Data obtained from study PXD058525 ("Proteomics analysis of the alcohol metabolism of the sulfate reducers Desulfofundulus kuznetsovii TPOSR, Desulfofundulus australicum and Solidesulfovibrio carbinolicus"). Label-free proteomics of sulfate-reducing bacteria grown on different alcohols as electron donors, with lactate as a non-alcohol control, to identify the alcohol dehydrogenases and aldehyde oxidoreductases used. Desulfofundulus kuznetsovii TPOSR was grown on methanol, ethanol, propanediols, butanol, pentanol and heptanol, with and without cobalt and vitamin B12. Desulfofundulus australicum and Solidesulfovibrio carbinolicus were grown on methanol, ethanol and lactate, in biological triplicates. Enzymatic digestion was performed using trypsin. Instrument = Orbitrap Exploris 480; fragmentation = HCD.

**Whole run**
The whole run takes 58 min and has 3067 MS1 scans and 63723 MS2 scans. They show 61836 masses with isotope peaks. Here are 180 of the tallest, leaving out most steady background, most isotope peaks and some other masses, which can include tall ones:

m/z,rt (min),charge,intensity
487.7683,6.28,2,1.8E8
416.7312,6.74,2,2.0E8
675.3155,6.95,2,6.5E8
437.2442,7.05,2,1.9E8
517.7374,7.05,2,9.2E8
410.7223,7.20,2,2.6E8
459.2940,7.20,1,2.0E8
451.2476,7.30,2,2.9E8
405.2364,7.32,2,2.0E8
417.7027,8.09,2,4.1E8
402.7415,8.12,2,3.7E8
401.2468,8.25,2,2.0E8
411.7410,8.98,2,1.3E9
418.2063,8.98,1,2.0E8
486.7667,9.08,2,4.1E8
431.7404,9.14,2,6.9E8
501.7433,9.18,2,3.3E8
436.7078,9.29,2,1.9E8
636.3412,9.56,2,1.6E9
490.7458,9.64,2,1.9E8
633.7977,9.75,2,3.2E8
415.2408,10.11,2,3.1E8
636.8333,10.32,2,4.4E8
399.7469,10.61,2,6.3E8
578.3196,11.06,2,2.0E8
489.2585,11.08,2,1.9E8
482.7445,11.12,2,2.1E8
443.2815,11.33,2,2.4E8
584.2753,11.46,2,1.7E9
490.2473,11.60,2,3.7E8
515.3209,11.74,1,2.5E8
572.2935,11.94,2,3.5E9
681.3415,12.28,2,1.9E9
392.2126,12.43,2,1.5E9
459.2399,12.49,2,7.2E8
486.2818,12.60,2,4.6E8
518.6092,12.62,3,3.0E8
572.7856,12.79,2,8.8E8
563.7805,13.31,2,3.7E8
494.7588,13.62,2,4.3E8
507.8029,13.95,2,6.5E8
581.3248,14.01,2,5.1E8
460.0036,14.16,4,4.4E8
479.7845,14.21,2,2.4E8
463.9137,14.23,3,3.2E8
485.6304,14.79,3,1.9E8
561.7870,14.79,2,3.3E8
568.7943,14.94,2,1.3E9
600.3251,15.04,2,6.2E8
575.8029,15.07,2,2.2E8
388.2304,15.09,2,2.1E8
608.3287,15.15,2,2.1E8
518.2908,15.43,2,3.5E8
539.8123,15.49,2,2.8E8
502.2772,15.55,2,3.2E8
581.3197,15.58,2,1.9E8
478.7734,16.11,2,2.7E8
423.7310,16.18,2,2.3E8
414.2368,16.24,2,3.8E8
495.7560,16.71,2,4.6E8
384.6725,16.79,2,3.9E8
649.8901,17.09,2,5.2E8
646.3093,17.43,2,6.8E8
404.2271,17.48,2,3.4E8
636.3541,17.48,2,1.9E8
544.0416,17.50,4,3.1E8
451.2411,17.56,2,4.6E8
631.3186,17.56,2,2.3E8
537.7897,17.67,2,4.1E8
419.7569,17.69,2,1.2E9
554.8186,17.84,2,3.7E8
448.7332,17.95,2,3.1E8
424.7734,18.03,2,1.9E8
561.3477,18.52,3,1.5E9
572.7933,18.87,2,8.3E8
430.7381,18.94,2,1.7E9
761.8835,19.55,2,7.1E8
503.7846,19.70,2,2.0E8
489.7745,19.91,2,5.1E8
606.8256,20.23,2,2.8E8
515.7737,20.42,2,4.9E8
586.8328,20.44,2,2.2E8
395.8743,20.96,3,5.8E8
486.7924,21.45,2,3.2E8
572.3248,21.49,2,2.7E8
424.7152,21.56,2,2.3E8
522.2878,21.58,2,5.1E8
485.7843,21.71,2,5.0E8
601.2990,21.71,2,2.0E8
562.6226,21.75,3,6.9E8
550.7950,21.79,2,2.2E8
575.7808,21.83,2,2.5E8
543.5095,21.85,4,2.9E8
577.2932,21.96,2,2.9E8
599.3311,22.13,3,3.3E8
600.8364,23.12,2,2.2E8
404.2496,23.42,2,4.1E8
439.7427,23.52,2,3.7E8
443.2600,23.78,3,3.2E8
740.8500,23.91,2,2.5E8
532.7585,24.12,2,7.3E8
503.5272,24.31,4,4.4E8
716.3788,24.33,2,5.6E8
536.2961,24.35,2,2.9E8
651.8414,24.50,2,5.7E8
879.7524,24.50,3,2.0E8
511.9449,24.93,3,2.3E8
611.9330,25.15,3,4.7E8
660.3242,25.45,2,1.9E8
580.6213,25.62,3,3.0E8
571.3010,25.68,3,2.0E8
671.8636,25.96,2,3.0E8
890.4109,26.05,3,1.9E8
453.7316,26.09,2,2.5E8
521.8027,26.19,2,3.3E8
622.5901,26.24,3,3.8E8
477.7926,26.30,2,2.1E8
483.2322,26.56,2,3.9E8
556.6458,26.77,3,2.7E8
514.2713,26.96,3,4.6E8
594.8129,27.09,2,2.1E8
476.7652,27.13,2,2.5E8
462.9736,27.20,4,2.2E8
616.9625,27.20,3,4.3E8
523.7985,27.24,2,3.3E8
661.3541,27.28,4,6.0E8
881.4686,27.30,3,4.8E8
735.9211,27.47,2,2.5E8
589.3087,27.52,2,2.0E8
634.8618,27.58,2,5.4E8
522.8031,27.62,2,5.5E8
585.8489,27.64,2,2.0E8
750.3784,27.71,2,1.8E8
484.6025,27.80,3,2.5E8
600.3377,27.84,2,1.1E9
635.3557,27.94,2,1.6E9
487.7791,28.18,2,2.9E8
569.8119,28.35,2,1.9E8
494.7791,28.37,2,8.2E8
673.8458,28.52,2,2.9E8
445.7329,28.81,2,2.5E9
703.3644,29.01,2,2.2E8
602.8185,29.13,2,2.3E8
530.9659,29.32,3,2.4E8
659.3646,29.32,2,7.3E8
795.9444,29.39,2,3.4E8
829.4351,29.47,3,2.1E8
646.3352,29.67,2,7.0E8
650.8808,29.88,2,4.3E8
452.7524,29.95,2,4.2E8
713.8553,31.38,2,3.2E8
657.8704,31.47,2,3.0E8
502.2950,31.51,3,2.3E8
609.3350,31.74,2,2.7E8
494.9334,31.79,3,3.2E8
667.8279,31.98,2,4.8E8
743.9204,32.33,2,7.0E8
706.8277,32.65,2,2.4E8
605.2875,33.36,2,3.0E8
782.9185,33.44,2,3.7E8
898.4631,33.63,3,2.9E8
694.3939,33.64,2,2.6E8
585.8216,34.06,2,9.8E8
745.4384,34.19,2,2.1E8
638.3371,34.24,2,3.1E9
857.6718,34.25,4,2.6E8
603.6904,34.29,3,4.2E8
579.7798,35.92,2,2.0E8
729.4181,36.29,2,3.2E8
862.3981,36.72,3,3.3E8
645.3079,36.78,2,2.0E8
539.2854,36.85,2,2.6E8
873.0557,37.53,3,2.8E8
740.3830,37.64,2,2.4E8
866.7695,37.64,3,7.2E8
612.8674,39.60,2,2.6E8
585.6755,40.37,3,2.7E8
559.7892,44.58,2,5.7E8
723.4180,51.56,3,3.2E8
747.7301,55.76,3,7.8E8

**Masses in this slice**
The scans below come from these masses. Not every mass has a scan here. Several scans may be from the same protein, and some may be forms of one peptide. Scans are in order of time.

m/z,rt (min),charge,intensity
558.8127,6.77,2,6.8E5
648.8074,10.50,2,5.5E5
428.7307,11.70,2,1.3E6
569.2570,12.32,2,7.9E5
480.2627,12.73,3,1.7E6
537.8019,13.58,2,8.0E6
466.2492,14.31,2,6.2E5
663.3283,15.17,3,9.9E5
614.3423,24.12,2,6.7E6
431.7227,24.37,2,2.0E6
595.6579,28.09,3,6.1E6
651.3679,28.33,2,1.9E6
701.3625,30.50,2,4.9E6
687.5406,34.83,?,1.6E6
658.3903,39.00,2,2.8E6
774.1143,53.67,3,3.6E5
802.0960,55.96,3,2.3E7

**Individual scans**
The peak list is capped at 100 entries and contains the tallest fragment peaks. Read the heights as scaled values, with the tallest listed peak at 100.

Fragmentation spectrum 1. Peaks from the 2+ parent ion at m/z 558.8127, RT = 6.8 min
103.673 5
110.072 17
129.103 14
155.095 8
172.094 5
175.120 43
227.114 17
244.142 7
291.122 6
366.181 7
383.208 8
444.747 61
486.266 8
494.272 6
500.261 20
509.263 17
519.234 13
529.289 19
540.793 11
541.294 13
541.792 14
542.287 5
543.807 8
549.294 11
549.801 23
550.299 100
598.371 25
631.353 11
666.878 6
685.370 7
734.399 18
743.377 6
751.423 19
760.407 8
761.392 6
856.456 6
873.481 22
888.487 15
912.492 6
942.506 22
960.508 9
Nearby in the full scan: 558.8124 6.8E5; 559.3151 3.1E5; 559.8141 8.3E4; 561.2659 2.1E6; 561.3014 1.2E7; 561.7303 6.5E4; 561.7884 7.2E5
Peptide: SRLEAQKER
P(correct): 0.99
Protein: Phosphatase (C3Y92_15255, A0A4P6HMS8, Solidesulfovibrio carbinolicus)
Ion assignments: parent-NH3++ at 550.299, y1 at 175.120, parent-H2O++ at 549.801, b8 at 942.506, y7 at 873.481, b2-NH3 at 227.114, y5 at 631.353, y6 at 760.407, b4 at 486.266, b6 at 685.370, b2 at 244.142, y6-NH3 at 743.377, y7-NH3 at 856.456

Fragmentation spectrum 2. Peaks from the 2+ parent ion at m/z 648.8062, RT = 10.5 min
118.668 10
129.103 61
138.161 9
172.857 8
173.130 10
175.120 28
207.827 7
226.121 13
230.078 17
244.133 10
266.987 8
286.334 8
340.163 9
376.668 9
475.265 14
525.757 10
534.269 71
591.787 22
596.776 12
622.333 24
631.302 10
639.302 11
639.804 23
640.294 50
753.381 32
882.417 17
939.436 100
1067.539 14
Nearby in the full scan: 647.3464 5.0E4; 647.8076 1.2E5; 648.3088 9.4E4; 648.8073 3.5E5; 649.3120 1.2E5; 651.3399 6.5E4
Peptide: NDKGEMFGKDR
P(correct): 0.99
Protein: Phosphatase (C3Y92_15255, A0A4P6HMS8, Solidesulfovibrio carbinolicus)
Ion assignments: y8 at 939.436, y9++ at 534.269, parent-NH3++ at 640.294, y6 at 753.381, y1 at 175.120, y5 at 622.333, parent-H2O++ at 639.804, y10++ at 591.787, y7 at 882.417, b2 at 230.078, y9 at 1067.539, y4 at 475.265, y9-NH3++ at 525.757, b3-H2O at 340.163

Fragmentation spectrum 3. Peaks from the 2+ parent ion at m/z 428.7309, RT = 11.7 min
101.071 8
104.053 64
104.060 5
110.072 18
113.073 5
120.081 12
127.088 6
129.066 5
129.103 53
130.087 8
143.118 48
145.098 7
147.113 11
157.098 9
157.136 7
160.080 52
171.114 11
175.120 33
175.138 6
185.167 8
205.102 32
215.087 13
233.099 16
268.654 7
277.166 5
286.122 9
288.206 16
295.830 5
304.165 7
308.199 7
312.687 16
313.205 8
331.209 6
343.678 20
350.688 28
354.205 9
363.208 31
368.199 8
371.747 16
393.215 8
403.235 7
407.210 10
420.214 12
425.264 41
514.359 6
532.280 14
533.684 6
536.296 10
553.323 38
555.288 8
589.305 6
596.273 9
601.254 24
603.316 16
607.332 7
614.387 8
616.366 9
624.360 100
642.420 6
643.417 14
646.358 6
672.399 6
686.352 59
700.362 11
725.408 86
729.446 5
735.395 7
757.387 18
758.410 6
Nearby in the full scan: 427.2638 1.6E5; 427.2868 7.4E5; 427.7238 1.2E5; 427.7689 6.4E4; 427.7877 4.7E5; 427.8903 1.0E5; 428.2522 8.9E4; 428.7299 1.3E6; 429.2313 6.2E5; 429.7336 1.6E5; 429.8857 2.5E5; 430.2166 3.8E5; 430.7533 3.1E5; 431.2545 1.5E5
Peptide: VGPAEVER
P(correct): 0.98
Protein: acetate--CoA ligase (SAMN02745218_01271, A0A1M4Y7H4, Desulfofundulus australicus)
Ion assignments: a2 at 129.103, y1 at 175.120, y6++ at 350.688, y7 at 757.387, y5 at 603.316, y4 at 532.280, parent-NH3++ at 420.214, y6 at 700.362, b2 at 157.098, y2 at 304.165, y3 at 403.235

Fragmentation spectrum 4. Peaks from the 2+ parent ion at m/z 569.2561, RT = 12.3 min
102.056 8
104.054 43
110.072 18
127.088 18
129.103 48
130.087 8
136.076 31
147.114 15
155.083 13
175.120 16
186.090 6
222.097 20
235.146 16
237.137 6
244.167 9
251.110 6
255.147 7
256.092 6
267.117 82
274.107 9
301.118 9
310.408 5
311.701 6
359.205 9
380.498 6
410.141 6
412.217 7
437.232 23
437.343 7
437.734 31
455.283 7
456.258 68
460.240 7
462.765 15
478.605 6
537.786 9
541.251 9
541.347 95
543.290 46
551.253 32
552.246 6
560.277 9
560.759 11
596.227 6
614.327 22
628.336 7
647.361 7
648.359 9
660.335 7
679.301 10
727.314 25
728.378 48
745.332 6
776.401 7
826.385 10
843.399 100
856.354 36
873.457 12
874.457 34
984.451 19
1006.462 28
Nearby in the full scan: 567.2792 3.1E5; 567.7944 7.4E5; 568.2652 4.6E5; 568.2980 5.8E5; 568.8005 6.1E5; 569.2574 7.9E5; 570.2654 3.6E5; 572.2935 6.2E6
Peptide: MYDNASPSPR
P(correct): 0.99
Protein: Uncharacterized protein (C3Y92_18985, A0A4P6HST6, Solidesulfovibrio carbinolicus)
Ion assignments: y8 at 843.399, a2 at 267.117, y4 at 456.258, y7 at 728.378, y5 at 543.290, imm(M) at 104.054, imm(Y) at 136.076, y9 at 1006.462, y6 at 614.327, y1 at 175.120, internal-DNA at 301.118, y3 at 359.205, y2-NH3 at 255.147, b3 at 410.141

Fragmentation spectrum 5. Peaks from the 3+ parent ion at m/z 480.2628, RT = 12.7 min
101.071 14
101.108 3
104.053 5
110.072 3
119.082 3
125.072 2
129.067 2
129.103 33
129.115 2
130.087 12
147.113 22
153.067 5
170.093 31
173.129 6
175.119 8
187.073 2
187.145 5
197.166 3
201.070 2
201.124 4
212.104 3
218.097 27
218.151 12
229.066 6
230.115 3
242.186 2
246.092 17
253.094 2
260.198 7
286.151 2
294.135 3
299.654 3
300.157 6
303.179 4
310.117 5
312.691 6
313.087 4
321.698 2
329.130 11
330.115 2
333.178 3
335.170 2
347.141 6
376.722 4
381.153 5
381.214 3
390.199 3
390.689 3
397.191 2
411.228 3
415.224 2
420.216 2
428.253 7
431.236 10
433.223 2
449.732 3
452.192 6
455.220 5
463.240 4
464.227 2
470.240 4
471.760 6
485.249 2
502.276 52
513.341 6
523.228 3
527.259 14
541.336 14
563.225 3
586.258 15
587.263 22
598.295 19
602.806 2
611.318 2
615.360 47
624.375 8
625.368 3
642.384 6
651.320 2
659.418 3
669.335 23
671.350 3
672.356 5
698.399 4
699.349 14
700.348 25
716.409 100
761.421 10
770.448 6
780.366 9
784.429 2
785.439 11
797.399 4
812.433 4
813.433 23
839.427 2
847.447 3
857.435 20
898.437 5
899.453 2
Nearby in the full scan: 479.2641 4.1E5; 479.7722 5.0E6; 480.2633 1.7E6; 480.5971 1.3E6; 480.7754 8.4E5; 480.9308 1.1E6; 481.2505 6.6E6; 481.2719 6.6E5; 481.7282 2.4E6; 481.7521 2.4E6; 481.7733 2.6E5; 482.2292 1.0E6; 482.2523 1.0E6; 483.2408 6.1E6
Peptide: KIDALTQAAGHDAK
P(correct): 0.99
Protein: Uncharacterized protein (C3Y92_18985, A0A4P6HST6, Solidesulfovibrio carbinolicus)
Ion assignments: y1-H2O at 129.103, y7 at 669.335, y1 at 147.113, y6 at 598.295, y5 at 527.259, b5 at 541.336, imm(Q) at 101.071, y1-NH3 at 130.087, y2 at 218.151, y8-NH3 at 780.366, b6-H2O at 624.375, b4 at 428.253, b7 at 770.448, internal-IDA at 300.157, b6-H2O++ at 312.691, a5 at 513.341, b6 at 642.384, internal-AGHD at 381.153, internal-GHD at 310.117, y9 at 898.437, y2-NH3 at 201.124, y8 at 797.399, b7-H2O++ at 376.722, y4 at 470.240, b6-NH3 at 625.368, imm(H) at 110.072, y8-NH3++ at 390.689, y3 at 333.178, b4-NH3 at 411.228, a1 at 101.108, y8-H2O++ at 390.199, y6++ at 299.654, b2 at 242.186, b12++ at 611.318, y7++ at 335.170, y7-H2O at 651.320, b6++ at 321.698, b12-NH3++ at 602.806
Another precursor seems to contribute: NMTIAQQR (2+), giving y1 at 175.119, b2 at 246.092, y2 at 303.179, b3 at 347.141, y3 at 431.236, y4 at 502.276, y5 at 615.360, y6 at 716.409, y7 at 847.447

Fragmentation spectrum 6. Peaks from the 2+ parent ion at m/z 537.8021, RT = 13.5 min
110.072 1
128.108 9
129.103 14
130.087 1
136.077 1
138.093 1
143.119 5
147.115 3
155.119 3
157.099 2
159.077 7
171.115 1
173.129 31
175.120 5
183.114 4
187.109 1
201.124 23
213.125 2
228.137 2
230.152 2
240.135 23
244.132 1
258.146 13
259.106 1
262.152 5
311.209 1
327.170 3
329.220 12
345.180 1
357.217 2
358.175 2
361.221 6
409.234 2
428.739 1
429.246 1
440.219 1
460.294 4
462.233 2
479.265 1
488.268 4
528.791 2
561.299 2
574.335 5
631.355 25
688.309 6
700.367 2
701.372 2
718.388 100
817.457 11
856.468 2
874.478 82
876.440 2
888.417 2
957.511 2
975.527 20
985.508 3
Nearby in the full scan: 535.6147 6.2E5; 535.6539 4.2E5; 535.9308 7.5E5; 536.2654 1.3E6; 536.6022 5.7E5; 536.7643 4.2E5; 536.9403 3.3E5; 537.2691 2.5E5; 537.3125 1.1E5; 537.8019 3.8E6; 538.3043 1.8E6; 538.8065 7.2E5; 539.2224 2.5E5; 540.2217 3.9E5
Peptide: VTGVSGNVVSR
P(correct): 0.99
Protein: Phosphatase (C3Y92_15255, A0A4P6HMS8, Solidesulfovibrio carbinolicus)
Ion assignments: y7 at 718.388, y9 at 874.478, a2 at 173.129, y6 at 631.355, b3-H2O at 240.135, b2 at 201.124, y10 at 975.527, internal-GV-CO at 129.103, b3 at 258.146, a4 at 329.220, y8 at 817.457, internal-TG at 159.077, y3 at 361.221, y5 at 574.335, y2 at 262.152, y1 at 175.120, b2-H2O at 183.114, y10++ at 488.268, y4 at 460.294, b4 at 357.217, y10-H2O at 957.511, internal-GV at 157.099, y8++ at 409.234, y9-H2O at 856.468, parent-H2O++ at 528.791, internal-VSGN at 358.175, a3 at 230.152, internal-TGVS at 345.180, y10-H2O++ at 479.265, y9-H2O++ at 428.739, internal-VS at 187.109, internal-SGN at 259.106, internal-GVS at 244.132

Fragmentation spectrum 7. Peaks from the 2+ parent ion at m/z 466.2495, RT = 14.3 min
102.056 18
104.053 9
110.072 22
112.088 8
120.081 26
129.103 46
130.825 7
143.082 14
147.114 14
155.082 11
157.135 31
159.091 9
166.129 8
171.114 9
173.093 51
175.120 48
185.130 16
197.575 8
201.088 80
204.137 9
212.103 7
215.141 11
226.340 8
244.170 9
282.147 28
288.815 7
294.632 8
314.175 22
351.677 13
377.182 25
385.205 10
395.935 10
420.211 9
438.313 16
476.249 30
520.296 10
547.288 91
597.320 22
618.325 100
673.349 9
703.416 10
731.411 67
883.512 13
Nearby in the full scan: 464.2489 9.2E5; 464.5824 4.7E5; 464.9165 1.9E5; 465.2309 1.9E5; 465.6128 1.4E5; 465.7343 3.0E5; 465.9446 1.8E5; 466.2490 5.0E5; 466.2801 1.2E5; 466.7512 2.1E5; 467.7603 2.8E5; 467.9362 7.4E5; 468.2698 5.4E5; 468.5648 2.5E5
Peptide: AELAAVSDR
P(correct): 0.99
Protein: Uncharacterized protein (C3Y92_18985, A0A4P6HST6, Solidesulfovibrio carbinolicus)
Ion assignments: y6 at 618.325, y5 at 547.288, b2 at 201.088, y7 at 731.411, a2 at 173.093, y1 at 175.120, internal-LA-CO at 157.135, y4 at 476.249, y3 at 377.182, b3 at 314.175, imm(E) at 102.056, internal-LA at 185.130, internal-AA at 143.082, internal-AV at 171.114, imm(R-NH3) at 112.088

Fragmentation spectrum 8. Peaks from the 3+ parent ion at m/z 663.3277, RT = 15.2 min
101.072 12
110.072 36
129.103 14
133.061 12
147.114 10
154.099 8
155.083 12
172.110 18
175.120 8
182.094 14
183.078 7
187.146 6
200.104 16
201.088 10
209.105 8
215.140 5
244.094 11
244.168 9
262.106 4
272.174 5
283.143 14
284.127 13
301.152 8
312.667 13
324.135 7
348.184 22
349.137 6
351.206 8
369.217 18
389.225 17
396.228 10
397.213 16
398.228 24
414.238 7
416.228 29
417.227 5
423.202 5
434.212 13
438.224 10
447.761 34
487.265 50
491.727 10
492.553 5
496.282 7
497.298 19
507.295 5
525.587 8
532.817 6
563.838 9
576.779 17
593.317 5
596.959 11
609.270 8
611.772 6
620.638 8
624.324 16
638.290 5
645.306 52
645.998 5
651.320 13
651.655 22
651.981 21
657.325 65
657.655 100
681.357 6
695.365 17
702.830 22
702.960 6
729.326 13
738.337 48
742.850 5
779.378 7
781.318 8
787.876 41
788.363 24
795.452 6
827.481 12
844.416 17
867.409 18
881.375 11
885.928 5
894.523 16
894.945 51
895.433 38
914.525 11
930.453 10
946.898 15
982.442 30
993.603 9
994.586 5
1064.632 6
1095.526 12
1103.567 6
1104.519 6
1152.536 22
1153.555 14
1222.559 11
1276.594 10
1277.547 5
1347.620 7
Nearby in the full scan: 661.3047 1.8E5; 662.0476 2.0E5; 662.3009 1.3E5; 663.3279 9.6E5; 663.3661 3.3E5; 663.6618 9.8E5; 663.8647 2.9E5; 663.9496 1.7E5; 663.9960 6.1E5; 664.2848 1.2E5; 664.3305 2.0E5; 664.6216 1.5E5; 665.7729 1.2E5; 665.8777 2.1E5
Peptide: QATLVADHGIDGDAHAGSPR
P(correct): 0.99
Protein: MOSC domain-containing protein (C3Y92_00775, A0A4P6HX78, Solidesulfovibrio carbinolicus)
Ion assignments: parent-NH3+++ at 657.655, parent-H2O+++ at 657.325, y13++ at 645.306, y18++ at 894.945, y5 at 487.265, y15++ at 738.337, y16++ at 787.876, imm(H) at 110.072, y10 at 982.442, y4 at 416.228, y12 at 1152.536, y14++ at 702.830, y7++ at 348.184, a2 at 172.110, y9 at 867.409, y7 at 695.365, y17++ at 844.416, y12++ at 576.779, b4-NH3 at 397.213, y6 at 624.324, b2 at 200.104, b3-H2O at 283.143, b2-H2O at 182.094, b3-NH3 at 284.127, y15-H2O++ at 729.326, y6++ at 312.667, y9++ at 434.212, a1 at 101.072, y11 at 1095.526, y18+++ at 596.959, internal-GDA at 244.094, b13-NH3 at 1276.594, b4-H2O at 396.228, b9-H2O++ at 438.224, y10++ at 491.727, y19++ at 930.453, y1 at 175.120, b3 at 301.152, y19+++ at 620.638, internal-AH at 209.105, b14-NH3 at 1347.620, internal-ADH at 324.135, b2-NH3 at 183.078, b5-NH3 at 496.282, b4 at 414.238, b7-H2O at 681.357, b11-H2O at 1103.567, internal-TL-CO at 187.146, internal-VADH at 423.202, b15-NH3++ at 742.850, y2 at 272.174, internal-TL at 215.140, y18-H2O++ at 885.928

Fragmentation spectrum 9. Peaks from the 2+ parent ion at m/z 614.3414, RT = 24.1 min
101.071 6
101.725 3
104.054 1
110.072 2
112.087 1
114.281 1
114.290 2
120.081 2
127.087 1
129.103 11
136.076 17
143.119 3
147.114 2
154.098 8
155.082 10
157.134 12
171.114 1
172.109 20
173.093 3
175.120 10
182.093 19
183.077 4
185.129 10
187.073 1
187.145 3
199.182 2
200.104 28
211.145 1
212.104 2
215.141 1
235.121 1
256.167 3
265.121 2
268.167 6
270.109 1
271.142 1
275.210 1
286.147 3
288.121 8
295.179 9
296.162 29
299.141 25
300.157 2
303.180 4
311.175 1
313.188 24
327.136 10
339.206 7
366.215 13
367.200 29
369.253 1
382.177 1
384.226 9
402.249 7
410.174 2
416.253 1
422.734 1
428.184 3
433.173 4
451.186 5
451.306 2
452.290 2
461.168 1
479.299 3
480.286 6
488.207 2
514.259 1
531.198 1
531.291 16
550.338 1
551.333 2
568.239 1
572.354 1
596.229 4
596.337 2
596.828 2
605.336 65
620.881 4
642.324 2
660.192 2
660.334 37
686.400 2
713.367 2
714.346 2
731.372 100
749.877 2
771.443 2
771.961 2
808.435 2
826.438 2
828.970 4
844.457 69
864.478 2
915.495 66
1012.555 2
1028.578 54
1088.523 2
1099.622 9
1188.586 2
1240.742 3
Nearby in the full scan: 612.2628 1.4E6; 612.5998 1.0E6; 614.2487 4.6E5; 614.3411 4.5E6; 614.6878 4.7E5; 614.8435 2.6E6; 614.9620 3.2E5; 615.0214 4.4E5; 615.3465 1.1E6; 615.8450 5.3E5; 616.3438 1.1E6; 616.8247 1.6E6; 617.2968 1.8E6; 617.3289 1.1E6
Peptide: QALALAEEVQR
P(correct): 0.99
Protein: Phosphatase (C3Y92_15255, A0A4P6HMS8, Solidesulfovibrio carbinolicus)
Ion assignments: y6 at 731.372, y7 at 844.457, y8 at 915.495, parent-H2O++ at 605.336, y9 at 1028.578, y5 at 660.334, b3-NH3 at 296.162, b4-NH3 at 367.200, b2 at 200.104, b3 at 313.188, a2 at 172.109, b2-H2O at 182.093, y4 at 531.291, b4-H2O at 366.215, internal-AL-CO at 157.134, internal-AL at 185.129, y1 at 175.120, b4 at 384.226, b3-H2O at 295.179, y10 at 1099.622, y3 at 402.249, a1 at 101.071, b5-NH3 at 480.286, y2 at 303.180, b2-NH3 at 183.077, b5-H2O at 479.299, internal-ALA at 256.167, y6-H2O at 713.367, y5-H2O at 642.324, y6-NH3 at 714.346, b8 at 826.438, y4-NH3 at 514.259, b6-H2O at 550.338, internal-ALAL at 369.253, y7++ at 422.734, imm(R-NH3) at 112.087

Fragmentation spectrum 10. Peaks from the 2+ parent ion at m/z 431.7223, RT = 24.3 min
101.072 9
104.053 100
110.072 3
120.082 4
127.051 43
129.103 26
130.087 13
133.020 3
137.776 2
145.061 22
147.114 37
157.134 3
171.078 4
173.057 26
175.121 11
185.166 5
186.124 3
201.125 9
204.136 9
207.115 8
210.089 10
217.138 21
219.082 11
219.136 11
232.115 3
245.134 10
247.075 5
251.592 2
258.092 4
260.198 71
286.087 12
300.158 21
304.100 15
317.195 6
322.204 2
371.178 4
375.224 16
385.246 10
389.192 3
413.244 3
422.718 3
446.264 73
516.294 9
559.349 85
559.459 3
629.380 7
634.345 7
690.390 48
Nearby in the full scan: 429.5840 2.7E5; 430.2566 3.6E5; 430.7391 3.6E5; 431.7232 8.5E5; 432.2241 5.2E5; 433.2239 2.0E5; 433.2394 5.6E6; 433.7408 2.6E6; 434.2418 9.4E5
Peptide: GDMLADIK
P(correct): 0.99
Protein: Phosphatase (C3Y92_15255, A0A4P6HMS8, Solidesulfovibrio carbinolicus)
Ion assignments: imm(M) at 104.053, y5 at 559.349, y4 at 446.264, y2 at 260.198, y6 at 690.390, y1 at 147.114, b2 at 173.057, y1-H2O at 129.103, a2 at 145.061, internal-LAD at 300.158, internal-ML-CO at 217.138, y3 at 375.224, b3 at 304.100, y1-NH3 at 130.087, b3-H2O at 286.087, internal-DM-CO at 219.082, internal-ML at 245.134, internal-DM at 247.075, internal-LADI at 413.244, parent-H2O++ at 422.718

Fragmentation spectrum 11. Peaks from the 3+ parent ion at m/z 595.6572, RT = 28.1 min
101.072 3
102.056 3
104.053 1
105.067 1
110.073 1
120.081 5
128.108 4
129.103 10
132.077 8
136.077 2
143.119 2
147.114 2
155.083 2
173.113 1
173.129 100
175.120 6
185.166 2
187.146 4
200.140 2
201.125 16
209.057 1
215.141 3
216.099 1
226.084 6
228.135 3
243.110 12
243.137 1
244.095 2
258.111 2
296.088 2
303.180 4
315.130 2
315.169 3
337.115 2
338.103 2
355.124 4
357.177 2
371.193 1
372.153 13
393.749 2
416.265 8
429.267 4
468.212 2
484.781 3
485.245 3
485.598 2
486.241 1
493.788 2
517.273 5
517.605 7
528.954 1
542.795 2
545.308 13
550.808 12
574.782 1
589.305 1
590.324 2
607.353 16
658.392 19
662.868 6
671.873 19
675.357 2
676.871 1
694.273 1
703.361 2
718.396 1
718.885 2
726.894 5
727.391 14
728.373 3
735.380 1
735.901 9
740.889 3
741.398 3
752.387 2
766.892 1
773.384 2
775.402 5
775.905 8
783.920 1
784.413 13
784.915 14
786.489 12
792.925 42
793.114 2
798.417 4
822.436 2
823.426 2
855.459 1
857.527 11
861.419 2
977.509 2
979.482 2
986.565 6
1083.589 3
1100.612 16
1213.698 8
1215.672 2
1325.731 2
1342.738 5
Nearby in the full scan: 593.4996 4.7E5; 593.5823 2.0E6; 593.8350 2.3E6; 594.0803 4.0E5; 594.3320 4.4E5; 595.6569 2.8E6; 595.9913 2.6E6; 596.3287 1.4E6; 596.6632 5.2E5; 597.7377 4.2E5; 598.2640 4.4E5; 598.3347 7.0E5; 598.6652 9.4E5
Peptide: SINQEINEAKLEIQR
P(correct): 0.99
Protein: Phosphatase (C3Y92_15255, A0A4P6HMS8, Solidesulfovibrio carbinolicus)
Ion assignments: a2 at 173.129, y13++ at 792.925, y5 at 658.392, y11++ at 671.873, y9 at 1100.612, b2 at 201.125, y10++ at 607.353, y12-NH3++ at 727.391, y13-NH3++ iso1 at 784.915, internal-NQE at 372.153, y4 at 545.308, y13-NH3++ at 784.413, internal-NQ at 243.110, y9++ at 550.808, y6 at 786.489, y7 at 857.527, y12++ at 735.901, y3 at 416.265, y10 at 1213.698, y1 at 175.120, y8 at 986.565, internal-NE-H2O at 226.084, y11-H2O++ at 662.868, y12-H2O++ at 726.894, y11 at 1342.738, y2 at 303.180, y7++ at 429.267, b3 at 315.169, internal-IN at 228.135, imm(Q) at 101.072, imm(E) at 102.056, y8-H2O++ at 484.781, y9-NH3 at 1083.589, internal-EI-CO at 215.141, internal-NE at 244.095, y6++ at 393.749, internal-EIN at 357.177, internal-QE at 258.111, y8++ at 493.788, internal-NEA at 315.130, internal-AK at 200.140, internal-QEI at 371.193, internal-EI at 243.137, internal-NE-CO at 216.099, y13+++ at 528.954, y13-H2O++ at 783.920

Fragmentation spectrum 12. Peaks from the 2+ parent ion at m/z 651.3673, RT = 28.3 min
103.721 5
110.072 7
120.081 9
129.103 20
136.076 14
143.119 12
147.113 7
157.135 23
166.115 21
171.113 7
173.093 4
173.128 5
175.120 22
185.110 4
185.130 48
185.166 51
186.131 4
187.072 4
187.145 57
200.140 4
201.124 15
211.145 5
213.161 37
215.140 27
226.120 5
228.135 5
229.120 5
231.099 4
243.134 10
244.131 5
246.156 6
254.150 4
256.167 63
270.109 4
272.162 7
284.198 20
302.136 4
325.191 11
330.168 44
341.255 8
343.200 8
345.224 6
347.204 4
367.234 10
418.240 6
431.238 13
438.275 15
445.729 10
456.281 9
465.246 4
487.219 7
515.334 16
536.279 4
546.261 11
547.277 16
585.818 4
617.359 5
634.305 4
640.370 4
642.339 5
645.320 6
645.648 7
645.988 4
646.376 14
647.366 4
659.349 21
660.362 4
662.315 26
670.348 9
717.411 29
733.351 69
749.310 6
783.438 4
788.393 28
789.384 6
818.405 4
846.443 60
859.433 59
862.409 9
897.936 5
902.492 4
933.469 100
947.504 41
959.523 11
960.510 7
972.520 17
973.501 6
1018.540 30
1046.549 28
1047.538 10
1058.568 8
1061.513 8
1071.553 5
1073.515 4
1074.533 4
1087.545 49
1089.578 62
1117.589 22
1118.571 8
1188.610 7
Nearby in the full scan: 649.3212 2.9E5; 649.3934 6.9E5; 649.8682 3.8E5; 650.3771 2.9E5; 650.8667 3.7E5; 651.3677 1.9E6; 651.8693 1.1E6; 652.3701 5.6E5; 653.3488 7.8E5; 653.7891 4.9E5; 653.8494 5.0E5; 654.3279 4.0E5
Peptide: LAALSLADEAATR
P(correct): 0.90
Protein: Uncharacterized protein (C3Y92_18985, A0A4P6HST6, Solidesulfovibrio carbinolicus)
Ion assignments: y9 at 933.469, y7 at 733.351, b3 at 256.167, y8 at 846.443, b2 at 185.130, y10 at 1046.549, y6 at 662.315, a2 at 157.135, y1 at 175.120, y11 at 1117.589, y5 at 547.277, b5-H2O at 438.275, b5 at 456.281, internal-AALS at 343.200, internal-ALS at 272.162, y12 at 1188.610, y4 at 418.240, parent-H2O++ at 642.339, internal-AAT-H2O at 226.120, internal-AAT at 244.131, y3 at 347.204, internal-ALS-H2O at 254.150, y12-H2O++ at 585.818

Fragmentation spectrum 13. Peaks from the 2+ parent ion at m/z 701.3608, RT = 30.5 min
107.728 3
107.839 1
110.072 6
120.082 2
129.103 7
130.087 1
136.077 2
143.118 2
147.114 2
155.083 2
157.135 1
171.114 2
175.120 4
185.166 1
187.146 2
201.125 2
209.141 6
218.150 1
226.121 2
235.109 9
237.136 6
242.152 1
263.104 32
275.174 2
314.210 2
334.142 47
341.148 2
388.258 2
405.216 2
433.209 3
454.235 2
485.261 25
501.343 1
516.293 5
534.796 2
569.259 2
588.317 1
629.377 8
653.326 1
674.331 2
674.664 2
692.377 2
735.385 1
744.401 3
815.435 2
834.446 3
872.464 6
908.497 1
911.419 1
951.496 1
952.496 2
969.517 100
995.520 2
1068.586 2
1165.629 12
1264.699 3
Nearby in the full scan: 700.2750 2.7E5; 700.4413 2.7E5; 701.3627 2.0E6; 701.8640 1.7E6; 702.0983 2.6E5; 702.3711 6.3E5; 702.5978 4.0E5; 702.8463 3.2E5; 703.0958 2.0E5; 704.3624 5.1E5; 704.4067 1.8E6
Peptide: DFAVPGADLGAAAAR
P(correct): 0.99
Protein: Phosphatase (C3Y92_15255, A0A4P6HMS8, Solidesulfovibrio carbinolicus)
Ion assignments: y11 at 969.517, b3 at 334.142, b2 at 263.104, y11++ at 485.261, a2 at 235.109, y7 at 629.377, y10 at 872.464, y6 at 516.293, y1 at 175.120, b4 at 433.209, y8 at 744.401, internal-AV-CO at 143.118, imm(F) at 120.082, y11-NH3 at 952.496, internal-PGAD at 341.148, internal-PGADL at 454.235, y12++ at 534.796, y9 at 815.435, y12 at 1068.586, a4 at 405.216, internal-PG at 155.083, internal-AV at 171.114, internal-PGA at 226.121, internal-LGA at 242.152

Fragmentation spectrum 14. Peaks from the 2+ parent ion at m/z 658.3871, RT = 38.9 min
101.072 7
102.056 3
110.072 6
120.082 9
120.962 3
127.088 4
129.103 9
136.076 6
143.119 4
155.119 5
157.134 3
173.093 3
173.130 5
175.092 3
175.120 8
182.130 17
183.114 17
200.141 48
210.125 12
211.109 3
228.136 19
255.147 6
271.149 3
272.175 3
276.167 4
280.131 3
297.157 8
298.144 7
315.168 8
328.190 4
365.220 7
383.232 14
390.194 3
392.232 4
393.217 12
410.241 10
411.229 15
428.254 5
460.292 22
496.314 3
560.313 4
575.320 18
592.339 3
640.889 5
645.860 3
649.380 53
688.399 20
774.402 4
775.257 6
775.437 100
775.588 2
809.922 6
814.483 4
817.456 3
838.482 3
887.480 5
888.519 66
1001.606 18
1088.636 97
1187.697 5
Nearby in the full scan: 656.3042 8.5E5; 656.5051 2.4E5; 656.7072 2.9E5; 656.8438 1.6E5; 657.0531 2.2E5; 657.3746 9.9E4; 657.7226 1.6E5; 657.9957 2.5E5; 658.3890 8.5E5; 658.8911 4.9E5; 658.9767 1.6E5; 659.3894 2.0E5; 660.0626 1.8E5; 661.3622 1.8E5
Peptide: QVSLLSLDALTR
P(correct): 0.99
Protein: MOSC domain-containing protein (C3Y92_00775, A0A4P6HX78, Solidesulfovibrio carbinolicus)
Ion assignments: y7 at 775.437, y10 at 1088.636, y8 at 888.519, parent-H2O++ at 649.380, a2 at 200.141, y4 at 460.292, y6 at 688.399, b2 at 228.136, y5 at 575.320, y9 at 1001.606, b4-NH3 at 411.229, b2-H2O at 210.125, b4-H2O at 410.241, b3 at 315.168, b3-H2O at 297.157, y1 at 175.120, b3-NH3 at 298.144, a1 at 101.072, y11 at 1187.697, b4 at 428.254, y2 at 276.167, b2-NH3 at 211.109, b8-H2O at 838.482

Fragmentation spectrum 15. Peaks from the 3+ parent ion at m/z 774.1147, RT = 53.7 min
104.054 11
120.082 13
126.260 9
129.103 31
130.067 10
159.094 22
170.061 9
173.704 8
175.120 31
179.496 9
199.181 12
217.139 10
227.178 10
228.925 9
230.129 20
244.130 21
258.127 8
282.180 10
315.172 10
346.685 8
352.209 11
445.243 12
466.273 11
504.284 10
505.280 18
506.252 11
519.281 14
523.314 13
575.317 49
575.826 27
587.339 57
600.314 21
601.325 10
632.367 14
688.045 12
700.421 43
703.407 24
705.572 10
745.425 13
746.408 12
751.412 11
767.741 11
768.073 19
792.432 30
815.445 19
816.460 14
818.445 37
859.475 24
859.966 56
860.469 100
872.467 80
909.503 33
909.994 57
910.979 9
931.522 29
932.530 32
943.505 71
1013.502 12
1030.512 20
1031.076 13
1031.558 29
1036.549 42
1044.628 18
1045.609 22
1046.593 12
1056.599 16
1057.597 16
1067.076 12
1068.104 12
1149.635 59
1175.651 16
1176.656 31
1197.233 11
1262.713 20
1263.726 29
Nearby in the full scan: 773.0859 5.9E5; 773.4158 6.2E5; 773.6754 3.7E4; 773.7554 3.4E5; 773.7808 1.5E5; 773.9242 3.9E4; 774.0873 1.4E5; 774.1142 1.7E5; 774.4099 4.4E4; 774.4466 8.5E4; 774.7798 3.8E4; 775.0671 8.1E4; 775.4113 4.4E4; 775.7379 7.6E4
Peptide: EILLHDAPFLLLAGDIPLAMR at M+2
P(correct): 0.99
Protein: Phosphatase (C3Y92_15255, A0A4P6HMS8, Solidesulfovibrio carbinolicus)
Ion assignments: y8 at 872.467, y9 at 943.505, b10 at 1149.635, y5 at 587.339, b10++ at 575.317, y6 at 700.421, b9 at 1036.549, y1 at 175.120, b7 at 792.432, b11 iso1 at 1263.726, b11 at 1262.713, y7 at 815.445, y10 iso1 at 1057.597, y10 at 1056.599, imm(F) at 120.082, b8++ at 445.243, imm(M) at 104.054, internal-PLA at 282.180

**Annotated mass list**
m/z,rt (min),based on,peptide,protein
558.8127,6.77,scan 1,SRLEAQKER,Phosphatase (A0A4P6HMS8)
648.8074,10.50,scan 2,NDKGEMFGKDR,Phosphatase (A0A4P6HMS8)
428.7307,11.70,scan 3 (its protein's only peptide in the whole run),VGPAEVER,acetate--CoA ligase (A0A1M4Y7H4) (rests on one peptide)
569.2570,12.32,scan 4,MYDNASPSPR,Uncharacterized protein (A0A4P6HST6)
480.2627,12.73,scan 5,KIDALTQAAGHDAK,Uncharacterized protein (A0A4P6HST6)
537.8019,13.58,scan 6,VTGVSGNVVSR,Phosphatase (A0A4P6HMS8)
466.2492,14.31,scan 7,AELAAVSDR,Uncharacterized protein (A0A4P6HST6)
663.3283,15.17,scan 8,QATLVADHGIDGDAHAGSPR,MOSC domain-containing protein (A0A4P6HX78)
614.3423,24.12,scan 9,QALALAEEVQR,Phosphatase (A0A4P6HMS8)
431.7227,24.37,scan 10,GDMLADIK,Phosphatase (A0A4P6HMS8)
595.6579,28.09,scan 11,SINQEINEAKLEIQR,Phosphatase (A0A4P6HMS8)
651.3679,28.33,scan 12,LAALSLADEAATR,Uncharacterized protein (A0A4P6HST6)
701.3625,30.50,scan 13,DFAVPGADLGAAAAR,Phosphatase (A0A4P6HMS8)
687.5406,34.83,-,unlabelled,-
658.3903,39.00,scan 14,QVSLLSLDALTR,MOSC domain-containing protein (A0A4P6HX78)
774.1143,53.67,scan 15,EILLHDAPFLLLAGDIPLAMR at M+2,Phosphatase (A0A4P6HMS8)
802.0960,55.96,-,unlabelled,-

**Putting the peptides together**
- Scans 1, 2, 6, 9, 10, 11, 13 and 15: 8 peptides of Phosphatase (C3Y92_15255, A0A4P6HMS8, Solidesulfovibrio carbinolicus). These scans cover residues 102-116, 183-203, 217-227, 298-305, 433-441, 448-462, 469-479 and 658-668 of its 722 residues.
- Scans 4, 5, 7 and 12: 4 peptides of Uncharacterized protein (C3Y92_18985, A0A4P6HST6, Solidesulfovibrio carbinolicus). These scans cover residues 1-10, 41-62 and 78-91 of its 163 residues.
- Scans 8 and 14: 2 peptides of MOSC domain-containing protein (C3Y92_00775, A0A4P6HX78, Solidesulfovibrio carbinolicus). These scans cover residues 22-53 of its 146 residues.